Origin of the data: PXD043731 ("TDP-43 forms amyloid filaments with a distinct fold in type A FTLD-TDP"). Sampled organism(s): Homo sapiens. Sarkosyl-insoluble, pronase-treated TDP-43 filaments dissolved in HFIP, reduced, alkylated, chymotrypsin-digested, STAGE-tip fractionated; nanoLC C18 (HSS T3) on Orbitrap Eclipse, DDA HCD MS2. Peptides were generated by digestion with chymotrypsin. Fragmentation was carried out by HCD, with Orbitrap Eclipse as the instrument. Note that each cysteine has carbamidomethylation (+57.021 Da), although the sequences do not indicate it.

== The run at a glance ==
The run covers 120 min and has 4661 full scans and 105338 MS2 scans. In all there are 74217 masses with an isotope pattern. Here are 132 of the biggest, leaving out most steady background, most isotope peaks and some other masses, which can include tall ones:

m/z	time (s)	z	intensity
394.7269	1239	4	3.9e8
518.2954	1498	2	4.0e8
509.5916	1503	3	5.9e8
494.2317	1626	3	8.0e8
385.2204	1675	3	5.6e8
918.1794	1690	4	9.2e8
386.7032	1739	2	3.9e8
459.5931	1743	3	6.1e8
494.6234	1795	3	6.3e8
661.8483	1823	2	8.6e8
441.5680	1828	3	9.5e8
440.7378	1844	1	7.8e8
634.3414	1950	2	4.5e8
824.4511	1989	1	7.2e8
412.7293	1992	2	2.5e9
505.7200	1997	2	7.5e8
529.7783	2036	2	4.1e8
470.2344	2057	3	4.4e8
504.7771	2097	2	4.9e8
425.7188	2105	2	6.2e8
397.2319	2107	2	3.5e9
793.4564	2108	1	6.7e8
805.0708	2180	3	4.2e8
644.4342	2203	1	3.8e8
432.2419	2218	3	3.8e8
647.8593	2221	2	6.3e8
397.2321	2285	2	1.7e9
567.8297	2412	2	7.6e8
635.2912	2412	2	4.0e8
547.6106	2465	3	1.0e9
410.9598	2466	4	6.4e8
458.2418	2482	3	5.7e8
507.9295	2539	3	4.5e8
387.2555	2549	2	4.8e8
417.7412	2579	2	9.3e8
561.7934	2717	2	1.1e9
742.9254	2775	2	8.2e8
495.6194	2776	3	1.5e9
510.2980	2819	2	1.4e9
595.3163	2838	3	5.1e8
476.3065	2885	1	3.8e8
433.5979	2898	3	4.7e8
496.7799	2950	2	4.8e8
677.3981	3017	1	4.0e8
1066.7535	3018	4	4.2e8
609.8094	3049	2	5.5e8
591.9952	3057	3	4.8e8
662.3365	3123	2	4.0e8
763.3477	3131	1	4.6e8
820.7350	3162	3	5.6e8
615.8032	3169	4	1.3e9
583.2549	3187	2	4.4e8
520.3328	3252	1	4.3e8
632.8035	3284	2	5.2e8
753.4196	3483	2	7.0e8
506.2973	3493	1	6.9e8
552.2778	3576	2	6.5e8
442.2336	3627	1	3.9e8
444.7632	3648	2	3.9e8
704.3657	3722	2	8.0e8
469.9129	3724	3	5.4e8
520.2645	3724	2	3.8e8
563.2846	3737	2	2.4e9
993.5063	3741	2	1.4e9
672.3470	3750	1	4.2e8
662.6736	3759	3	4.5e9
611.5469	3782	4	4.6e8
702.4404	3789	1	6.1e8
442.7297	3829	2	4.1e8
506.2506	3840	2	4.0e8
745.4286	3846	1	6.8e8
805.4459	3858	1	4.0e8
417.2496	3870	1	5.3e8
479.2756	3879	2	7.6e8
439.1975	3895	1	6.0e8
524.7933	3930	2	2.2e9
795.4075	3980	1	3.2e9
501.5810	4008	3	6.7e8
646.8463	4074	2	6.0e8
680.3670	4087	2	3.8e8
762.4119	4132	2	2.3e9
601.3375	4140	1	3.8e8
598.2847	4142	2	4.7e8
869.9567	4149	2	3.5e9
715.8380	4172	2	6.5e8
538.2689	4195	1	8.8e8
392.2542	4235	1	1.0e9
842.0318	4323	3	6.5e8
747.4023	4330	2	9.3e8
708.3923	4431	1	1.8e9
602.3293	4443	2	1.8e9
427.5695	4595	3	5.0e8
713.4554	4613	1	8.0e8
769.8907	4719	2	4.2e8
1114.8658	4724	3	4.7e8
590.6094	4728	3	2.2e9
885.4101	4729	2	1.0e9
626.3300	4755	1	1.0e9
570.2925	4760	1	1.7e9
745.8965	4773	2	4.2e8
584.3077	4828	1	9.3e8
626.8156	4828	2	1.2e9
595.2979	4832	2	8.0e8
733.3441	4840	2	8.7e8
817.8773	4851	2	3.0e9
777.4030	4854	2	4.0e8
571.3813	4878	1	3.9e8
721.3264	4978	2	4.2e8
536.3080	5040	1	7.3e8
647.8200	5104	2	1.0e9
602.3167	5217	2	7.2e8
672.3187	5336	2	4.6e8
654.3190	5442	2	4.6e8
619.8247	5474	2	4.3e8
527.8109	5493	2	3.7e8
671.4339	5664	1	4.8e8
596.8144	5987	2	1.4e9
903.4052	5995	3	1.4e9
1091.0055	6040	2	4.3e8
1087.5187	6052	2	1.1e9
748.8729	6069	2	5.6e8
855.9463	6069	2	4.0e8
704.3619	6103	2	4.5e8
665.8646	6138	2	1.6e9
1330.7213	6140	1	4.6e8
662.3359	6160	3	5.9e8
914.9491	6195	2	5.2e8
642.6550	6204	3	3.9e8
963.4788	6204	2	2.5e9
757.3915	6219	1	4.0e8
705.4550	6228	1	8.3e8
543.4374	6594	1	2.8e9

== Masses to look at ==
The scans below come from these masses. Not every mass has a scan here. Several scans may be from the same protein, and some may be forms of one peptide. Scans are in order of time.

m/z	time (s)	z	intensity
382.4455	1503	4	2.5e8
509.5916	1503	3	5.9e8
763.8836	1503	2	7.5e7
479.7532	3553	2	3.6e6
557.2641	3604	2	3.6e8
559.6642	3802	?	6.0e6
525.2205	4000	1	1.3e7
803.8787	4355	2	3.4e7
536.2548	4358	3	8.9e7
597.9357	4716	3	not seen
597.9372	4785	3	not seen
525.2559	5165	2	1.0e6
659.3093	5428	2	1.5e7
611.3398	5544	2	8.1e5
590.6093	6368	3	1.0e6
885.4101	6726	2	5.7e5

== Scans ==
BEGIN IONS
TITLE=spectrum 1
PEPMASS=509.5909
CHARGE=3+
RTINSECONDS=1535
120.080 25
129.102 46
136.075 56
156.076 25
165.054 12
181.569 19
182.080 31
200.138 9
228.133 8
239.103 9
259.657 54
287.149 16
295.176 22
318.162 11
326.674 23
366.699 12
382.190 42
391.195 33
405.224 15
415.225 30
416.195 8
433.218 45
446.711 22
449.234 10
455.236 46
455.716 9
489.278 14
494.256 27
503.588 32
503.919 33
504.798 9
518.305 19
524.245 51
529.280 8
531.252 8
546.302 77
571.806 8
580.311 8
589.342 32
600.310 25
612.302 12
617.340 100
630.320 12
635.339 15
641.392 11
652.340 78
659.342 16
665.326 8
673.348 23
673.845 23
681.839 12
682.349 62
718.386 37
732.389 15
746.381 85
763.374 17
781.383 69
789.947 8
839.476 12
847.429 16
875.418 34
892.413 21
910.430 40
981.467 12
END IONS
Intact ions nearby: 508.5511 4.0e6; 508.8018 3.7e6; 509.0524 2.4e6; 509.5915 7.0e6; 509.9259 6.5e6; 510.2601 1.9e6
Interpreted peaks: y1 = 182.08; y2 = 239.10; y4 = 524.25; y5 = 652.34; y5²⁺ = 326.67; y6 = 781.38; y6²⁺ = 391.20; y7 = 910.43; y7²⁺ = 455.72; y8 = 981.47; y10²⁺ = 612.30; b3 = 433.22; b4 = 546.30; b5 = 617.34; b6 = 746.38; b7 = 875.42; b9²⁺ = 580.31; b11²⁺ = 673.35; y5-NH3²⁺ = 318.16; y6-H2O = 763.37; y6-H2O²⁺ = 382.19; y7-H2O = 892.41; y7-H2O²⁺ = 446.71; y11-NH3²⁺ = 681.84; b2-NH3 = 287.15; b3-NH3 = 416.20; b4-NH3 = 529.28; b5-NH3 = 600.31; b9-NH3²⁺ = 571.81; a3 = 405.22; a4 = 518.31; a5 = 589.34; a6 = 718.39; a7 = 847.43; precursor-H2O³⁺ = 503.59; precursor-NH3³⁺ = 503.92; imm(F) = 120.08; imm(Y) = 136.08; b11²⁺+i = 673.85
Rank 1: FRELAEEKREGY
Probability: 99%
Protein: Ferritin light chain (FTL, P02792)

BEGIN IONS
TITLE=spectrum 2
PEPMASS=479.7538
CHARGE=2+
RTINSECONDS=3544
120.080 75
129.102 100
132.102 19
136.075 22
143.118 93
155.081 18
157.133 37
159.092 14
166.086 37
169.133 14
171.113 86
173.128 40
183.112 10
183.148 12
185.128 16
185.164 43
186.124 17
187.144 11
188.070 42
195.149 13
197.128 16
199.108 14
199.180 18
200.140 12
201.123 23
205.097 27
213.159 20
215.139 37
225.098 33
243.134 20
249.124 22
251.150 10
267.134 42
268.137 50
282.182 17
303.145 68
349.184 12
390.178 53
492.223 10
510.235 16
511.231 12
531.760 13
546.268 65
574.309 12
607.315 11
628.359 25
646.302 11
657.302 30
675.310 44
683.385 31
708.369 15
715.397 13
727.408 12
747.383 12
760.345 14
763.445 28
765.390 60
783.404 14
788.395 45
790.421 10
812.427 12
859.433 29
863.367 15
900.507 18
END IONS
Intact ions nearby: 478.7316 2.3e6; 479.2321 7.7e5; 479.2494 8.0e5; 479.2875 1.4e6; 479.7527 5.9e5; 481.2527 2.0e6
Interpreted peaks: y1 = 166.09; y2 = 303.15; y3 = 390.18; y5 = 546.27; y6 = 675.31; y7 = 788.40; y8 = 859.43; b2 = 171.11; y6-H2O = 657.30; a2 = 143.12; imm(F) = 120.08
Rank 1: VALEGVSHF
Probability: 99%
Protein: Ferritin light chain (FTL, P02792)

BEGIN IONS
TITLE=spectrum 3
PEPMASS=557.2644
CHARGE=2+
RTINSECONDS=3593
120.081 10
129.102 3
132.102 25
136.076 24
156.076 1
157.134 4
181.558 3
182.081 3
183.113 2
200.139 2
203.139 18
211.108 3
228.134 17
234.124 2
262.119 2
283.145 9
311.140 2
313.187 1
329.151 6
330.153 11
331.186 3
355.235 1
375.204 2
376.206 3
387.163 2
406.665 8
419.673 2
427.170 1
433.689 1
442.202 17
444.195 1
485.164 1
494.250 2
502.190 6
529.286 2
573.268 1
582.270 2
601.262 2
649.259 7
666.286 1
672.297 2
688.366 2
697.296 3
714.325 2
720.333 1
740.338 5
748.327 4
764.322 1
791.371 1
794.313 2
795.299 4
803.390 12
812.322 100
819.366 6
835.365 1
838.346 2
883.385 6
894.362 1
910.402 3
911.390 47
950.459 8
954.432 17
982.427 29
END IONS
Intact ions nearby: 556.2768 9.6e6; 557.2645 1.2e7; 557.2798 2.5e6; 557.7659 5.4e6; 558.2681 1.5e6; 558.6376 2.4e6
Interpreted peaks: y1 = 132.10; y2 = 203.14; y6 = 688.37; y7 = 803.39; y8 = 950.46; b2 = 311.14; b4 = 582.27; b5 = 697.30; b6 = 812.32; b6²⁺ = 406.67; b7 = 911.39; b8 = 982.43; b6-H2O = 794.31; b6-NH3 = 795.30; b7-NH3 = 894.36; a2 = 283.15; a8 = 954.43; internal-DRD = 387.16; internal-DRDD = 502.19; imm(F) = 120.08; imm(Y) = 136.08
Rank 1: YFDRDDVAL
Probability: 99%
Protein: Ferritin light chain (FTL, P02792) (or a close relative)

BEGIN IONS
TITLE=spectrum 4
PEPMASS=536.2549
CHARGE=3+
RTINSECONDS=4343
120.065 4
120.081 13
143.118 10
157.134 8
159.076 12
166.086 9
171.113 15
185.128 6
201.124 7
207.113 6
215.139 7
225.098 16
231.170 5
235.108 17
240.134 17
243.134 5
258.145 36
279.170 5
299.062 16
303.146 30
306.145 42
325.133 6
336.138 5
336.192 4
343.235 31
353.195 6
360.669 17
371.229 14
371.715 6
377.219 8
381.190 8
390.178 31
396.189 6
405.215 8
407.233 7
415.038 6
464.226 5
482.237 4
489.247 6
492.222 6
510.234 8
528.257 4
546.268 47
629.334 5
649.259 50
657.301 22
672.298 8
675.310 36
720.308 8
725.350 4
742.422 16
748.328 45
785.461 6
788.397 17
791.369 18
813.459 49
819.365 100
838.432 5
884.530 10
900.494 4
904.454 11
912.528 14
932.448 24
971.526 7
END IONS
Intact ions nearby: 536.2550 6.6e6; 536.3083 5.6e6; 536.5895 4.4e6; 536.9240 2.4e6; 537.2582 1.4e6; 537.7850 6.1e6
Compared with scan 2, the neutral mass is about 648.25 Da heavier. Recurring here: scan 2's y1, y2, y3, y5, y6 and y7. Moved by the same mass: scan 2's b2 to 819.37 (b7 here).
Interpreted peaks: y1 = 166.09; y2 = 303.15; y3 = 390.18; y4 = 489.25; y5 = 546.27; y6 = 675.31; y7 = 788.40; b5 = 649.26; b5²⁺ = 325.13; b6 = 748.33; b7 = 819.37; b8 = 932.45; y5-H2O = 528.26; y6-H2O = 657.30; a2 = 235.11; a7 = 791.37; a8 = 904.45; internal-VA-CO = 143.12; internal-AL-CO = 157.13; internal-VA = 171.11; internal-AL = 185.13; internal-LE-CO = 215.14; internal-SH = 225.10; internal-LE = 243.13; internal-GVSH = 381.19; imm(F) = 120.08
Rank 1: FDRDDVALEGVSHF
Probability: 99%
Protein: Ferritin light chain (FTL, P02792)

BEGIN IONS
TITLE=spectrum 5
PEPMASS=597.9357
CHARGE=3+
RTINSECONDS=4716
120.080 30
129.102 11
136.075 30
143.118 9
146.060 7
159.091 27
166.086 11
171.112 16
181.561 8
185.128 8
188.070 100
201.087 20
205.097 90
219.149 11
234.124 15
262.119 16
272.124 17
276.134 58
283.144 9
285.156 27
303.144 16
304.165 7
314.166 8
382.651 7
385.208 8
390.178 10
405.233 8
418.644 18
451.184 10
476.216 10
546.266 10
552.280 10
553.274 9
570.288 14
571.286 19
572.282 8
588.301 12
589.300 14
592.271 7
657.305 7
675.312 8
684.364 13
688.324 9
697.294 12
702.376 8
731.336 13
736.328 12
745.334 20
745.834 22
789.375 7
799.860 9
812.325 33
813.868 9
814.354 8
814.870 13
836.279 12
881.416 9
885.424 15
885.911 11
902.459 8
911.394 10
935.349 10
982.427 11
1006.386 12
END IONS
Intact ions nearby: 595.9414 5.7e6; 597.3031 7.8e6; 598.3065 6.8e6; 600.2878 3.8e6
Relative to scan 4, the neutral mass is about 185.04 Da heavier. Recurring here: that scan's y1, y2, y3 and y5.
Interpreted peaks: y1 = 166.09; y2 = 303.14; y3 = 390.18; y5 = 546.27; y8 = 881.42; y14²⁺ = 814.87; b5 = 697.29; b6 = 812.33; b7 = 911.39; b8 = 982.43; b13²⁺ = 745.33; b14²⁺ = 813.87; y12-NH3²⁺ = 675.31; b13-H2O²⁺ = 736.33; a2 = 283.14; imm(F) = 120.08; imm(Y) = 136.08; b13²⁺+i = 745.83
Rank 1: YFDRDDVALEGVSHF with a sodium ion in place of a proton (+21.982 Da); the site is not settled
Probability: 90%
Protein: Ferritin light chain (FTL, P02792)

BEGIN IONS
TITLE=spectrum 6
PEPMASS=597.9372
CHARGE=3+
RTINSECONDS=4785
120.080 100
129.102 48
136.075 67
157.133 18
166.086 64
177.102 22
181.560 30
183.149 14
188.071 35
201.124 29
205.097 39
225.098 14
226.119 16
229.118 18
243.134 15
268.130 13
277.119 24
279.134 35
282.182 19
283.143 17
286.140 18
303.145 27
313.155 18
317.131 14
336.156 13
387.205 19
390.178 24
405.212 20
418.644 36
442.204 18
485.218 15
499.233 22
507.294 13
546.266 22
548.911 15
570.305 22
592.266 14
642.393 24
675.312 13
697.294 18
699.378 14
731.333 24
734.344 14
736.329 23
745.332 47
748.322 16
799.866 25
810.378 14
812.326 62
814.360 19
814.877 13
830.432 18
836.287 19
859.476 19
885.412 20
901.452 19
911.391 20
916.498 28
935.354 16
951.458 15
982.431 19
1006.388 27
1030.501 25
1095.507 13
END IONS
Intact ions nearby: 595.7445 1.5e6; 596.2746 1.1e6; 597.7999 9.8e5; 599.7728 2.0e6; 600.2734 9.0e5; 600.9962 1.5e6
Same precursor as scan 5. The peaks in common include scan 5's b7, b8, b13²⁺, y1, y2, y3, y5 and y14²⁺.
Interpreted peaks: y1 = 166.09; y2 = 303.15; y3 = 390.18; y5 = 546.27; y7 = 810.38; y14²⁺ = 814.88; b5 = 697.29; b6 = 812.33; b7 = 911.39; b8 = 982.43; b9 = 1095.51; b13²⁺ = 745.33; y12-NH3²⁺ = 675.31; b13-H2O²⁺ = 736.33; a2 = 283.14; precursor-NH3³⁺ = 592.27; internal-DVA = 286.14; internal-ALE[Cation:Na] = 336.16; imm(F) = 120.08; imm(Y) = 136.08
Rank 1: YFDRDDVALEGVSHF + a sodium ion in place of a proton (+21.982 Da) (site open)
Probability: 90%
Protein: Ferritin light chain (FTL, P02792)

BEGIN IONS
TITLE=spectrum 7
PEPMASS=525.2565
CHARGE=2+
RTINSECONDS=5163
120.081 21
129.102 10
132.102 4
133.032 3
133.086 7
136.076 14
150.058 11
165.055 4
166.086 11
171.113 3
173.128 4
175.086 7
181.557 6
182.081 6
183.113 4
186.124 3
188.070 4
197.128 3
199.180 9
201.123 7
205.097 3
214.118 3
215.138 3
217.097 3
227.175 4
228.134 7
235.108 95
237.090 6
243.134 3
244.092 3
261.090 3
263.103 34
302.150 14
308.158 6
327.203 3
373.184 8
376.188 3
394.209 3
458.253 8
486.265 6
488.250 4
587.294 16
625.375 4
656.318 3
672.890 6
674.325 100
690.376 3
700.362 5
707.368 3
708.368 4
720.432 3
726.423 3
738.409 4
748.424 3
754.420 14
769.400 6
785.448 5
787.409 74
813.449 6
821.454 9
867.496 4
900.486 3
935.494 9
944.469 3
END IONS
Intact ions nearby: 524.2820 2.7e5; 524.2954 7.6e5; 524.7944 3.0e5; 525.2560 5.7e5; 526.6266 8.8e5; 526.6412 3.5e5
Interpreted peaks: y1 = 205.10; y2 = 302.15; y3 = 458.25; y4 = 587.29; y5 = 674.33; y6 = 787.41; y6²⁺ = 394.21; b2 = 263.10; b3 = 376.19; y5-H2O = 656.32; y6-H2O = 769.40; a2 = 235.11; internal-LS-CO = 173.13; internal-LS-H2O = 183.11; internal-LS = 201.12; internal-SER = 373.18; internal-LSER = 486.27; imm(F) = 120.08
Rank 1: DFLSERPW
Probability: 99%
Protein: Adipocyte plasma membrane-associated protein (APMAP, Q9HDC9)

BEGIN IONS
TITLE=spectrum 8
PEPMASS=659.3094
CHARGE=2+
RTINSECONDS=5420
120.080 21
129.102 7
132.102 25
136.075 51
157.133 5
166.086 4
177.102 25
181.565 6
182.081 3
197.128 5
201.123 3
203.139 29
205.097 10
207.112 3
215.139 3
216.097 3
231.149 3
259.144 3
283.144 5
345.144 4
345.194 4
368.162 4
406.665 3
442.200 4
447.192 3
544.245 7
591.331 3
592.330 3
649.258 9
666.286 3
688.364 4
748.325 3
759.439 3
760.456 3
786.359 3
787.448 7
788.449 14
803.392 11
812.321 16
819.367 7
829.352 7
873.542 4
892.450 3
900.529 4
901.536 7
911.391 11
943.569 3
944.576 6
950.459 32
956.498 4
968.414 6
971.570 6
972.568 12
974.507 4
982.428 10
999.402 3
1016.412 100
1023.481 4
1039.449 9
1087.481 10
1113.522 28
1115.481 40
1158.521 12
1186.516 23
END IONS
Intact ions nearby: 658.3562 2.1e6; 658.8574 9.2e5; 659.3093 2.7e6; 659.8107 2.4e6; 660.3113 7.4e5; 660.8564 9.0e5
Compared with scan 3, this peptide measures about 204.09 Da heavier. Recurring here: scan 3's y1, y2, y6, y7 and y8. Moved by the same mass: that scan's b4 to 786.36 (b6 here), b6 to 1016.41 (b8 here), b7 to 1115.48 (b9 here), b8 to 1186.52 (b10 here).
Interpreted peaks: y1 = 132.10; y2 = 203.14; y6 = 688.36; y7 = 803.39; y8 = 950.46; y9 = 1113.52; b2 = 205.10; b3 = 368.16; b6 = 786.36; b8 = 1016.41; b9 = 1115.48; b10 = 1186.52; a2 = 177.10; a9 = 1087.48; a10 = 1158.52; imm(F) = 120.08; imm(Y) = 136.08
Rank 1: GFYFDRDDVAL
Probability: 99%
Protein: Ferritin light chain (FTL, P02792)

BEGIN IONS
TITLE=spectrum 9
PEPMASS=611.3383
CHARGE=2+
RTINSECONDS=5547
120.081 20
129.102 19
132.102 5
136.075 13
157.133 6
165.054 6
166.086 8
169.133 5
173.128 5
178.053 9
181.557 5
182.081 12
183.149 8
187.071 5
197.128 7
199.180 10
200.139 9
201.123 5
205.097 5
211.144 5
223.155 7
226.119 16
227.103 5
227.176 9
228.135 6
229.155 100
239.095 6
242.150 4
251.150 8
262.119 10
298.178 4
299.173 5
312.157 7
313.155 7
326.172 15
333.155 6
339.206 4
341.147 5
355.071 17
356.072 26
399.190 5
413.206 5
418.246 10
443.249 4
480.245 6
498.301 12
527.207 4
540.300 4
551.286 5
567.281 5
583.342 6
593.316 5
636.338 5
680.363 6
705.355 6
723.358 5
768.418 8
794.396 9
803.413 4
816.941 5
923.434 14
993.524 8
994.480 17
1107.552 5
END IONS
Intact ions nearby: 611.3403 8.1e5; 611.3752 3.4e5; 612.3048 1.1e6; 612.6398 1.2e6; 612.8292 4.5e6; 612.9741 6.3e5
Interpreted peaks: y1 = 132.10; y2 = 229.16; b2 = 227.18; b4 = 443.25; b5 = 540.30; b7 = 768.42; b9 = 993.52; y2-H2O = 211.14; y5-H2O = 551.29; a2 = 199.18; internal-SPI = 298.18; internal-PID = 326.17; internal-DPQ = 341.15; internal-SPID = 413.21
Rank 1: LLESPIDPQPL
Probability: 99%
Protein: Adipocyte plasma membrane-associated protein (APMAP, Q9HDC9)

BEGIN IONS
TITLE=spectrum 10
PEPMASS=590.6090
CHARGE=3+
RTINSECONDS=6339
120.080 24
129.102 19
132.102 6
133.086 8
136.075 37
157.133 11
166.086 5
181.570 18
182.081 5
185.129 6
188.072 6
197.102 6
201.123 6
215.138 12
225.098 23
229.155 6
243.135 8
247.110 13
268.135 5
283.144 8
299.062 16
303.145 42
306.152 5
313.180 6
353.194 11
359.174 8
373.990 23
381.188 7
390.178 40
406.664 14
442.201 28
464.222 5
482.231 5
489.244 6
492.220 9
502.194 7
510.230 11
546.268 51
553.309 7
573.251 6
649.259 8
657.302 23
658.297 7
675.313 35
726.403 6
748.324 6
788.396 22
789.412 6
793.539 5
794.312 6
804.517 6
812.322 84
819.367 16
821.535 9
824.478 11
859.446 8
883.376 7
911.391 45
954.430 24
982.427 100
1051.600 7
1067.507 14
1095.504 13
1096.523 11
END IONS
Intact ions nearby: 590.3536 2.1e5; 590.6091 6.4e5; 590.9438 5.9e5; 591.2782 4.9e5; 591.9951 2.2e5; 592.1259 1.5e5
Against scan 5, the neutral mass is about 21.98 Da lighter. The peaks in common include that scan's b6, b7, b8, y1, y2, y3 and y5.
Interpreted peaks: y1 = 166.09; y2 = 303.15; y3 = 390.18; y4 = 489.24; y5 = 546.27; y6 = 675.31; y7 = 788.40; b6 = 812.32; b6²⁺ = 406.66; b7 = 911.39; b8 = 982.43; b9 = 1095.50; y6-H2O = 657.30; b6-H2O = 794.31; a2 = 283.14; a8 = 954.43; internal-AL-CO = 157.13; internal-AL = 185.13; internal-SH-CO = 197.10; internal-LE-CO = 215.14; internal-SH = 225.10; internal-LE = 243.14; internal-GVSH = 381.19; imm(F) = 120.08; imm(Y) = 136.08
Rank 1: YFDRDDVALEGVSHF
Probability: 99%
Protein: Ferritin light chain (FTL, P02792)

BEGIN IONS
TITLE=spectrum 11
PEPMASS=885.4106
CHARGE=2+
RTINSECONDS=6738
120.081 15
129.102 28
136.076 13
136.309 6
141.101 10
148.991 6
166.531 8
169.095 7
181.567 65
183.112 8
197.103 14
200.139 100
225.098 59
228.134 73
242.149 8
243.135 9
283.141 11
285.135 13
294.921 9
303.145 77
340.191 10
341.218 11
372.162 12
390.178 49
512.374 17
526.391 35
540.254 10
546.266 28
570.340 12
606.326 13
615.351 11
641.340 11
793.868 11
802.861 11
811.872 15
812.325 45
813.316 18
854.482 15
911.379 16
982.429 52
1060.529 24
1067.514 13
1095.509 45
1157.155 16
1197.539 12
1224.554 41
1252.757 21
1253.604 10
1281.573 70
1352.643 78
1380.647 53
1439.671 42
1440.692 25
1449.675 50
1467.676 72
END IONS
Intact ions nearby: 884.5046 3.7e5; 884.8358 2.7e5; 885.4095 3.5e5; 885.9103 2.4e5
The same neutral mass as scan 10, in a different charge state, but 7 min later. The peaks in common include scan 10's b6, b8, b9, y2, y3 and y5.
Interpreted peaks: y2 = 303.15; y3 = 390.18; y5 = 546.27; b6 = 812.33; b8 = 982.43; b9 = 1095.51; b10 = 1224.55; b11 = 1281.57; b12 = 1380.65; b13 = 1467.68; y2-H2O = 285.14; y3-H2O = 372.16; b13-H2O = 1449.68; b14-H2O²⁺ = 793.87; a2 = 283.14; a9 = 1067.51; a12 = 1352.64; internal-SH-CO = 197.10; internal-SH = 225.10; internal-LE = 243.14; imm(F) = 120.08; imm(Y) = 136.08
Rank 1: YFDRDDVALEGVSHF
Probability: 99%
Protein: Ferritin light chain (FTL, P02792)

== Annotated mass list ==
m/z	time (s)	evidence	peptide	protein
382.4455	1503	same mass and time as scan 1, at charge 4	FRELAEEKREGY	FTL
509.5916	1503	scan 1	FRELAEEKREGY	FTL
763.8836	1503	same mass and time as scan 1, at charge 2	FRELAEEKREGY	FTL
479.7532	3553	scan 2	VALEGVSHF	FTL
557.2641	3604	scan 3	YFDRDDVAL	FTL (or a close relative)
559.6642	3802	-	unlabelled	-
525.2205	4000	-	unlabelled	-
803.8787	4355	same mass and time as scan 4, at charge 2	FDRDDVALEGVSHF	FTL
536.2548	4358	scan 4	FDRDDVALEGVSHF	FTL
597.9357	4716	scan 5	YFDRDDVALEGVSHF + a sodium ion in place of a proton (+21.982 Da) (site open)	FTL
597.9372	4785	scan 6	YFDRDDVALEGVSHF with a sodium ion in place of a proton (+21.982 Da) (unlocalised)	FTL
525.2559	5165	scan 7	DFLSERPW	APMAP
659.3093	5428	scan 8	GFYFDRDDVAL	FTL
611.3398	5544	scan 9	LLESPIDPQPL	APMAP
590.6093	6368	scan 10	YFDRDDVALEGVSHF	FTL
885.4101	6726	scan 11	YFDRDDVALEGVSHF	FTL

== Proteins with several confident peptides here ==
- Scans 1, 2, 3, 4, 5, 6, 8, 10 and 11: 6 peptides of Ferritin light chain (FTL, P02792). These scans cover residues 35-63 of its 175 residues. 1 of the peptides could also come from a close relative.
- Scans 7 and 9: 2 peptides of Adipocyte plasma membrane-associated protein (APMAP, Q9HDC9). These scans cover residues 60-70 and 333-340 of its 416 residues.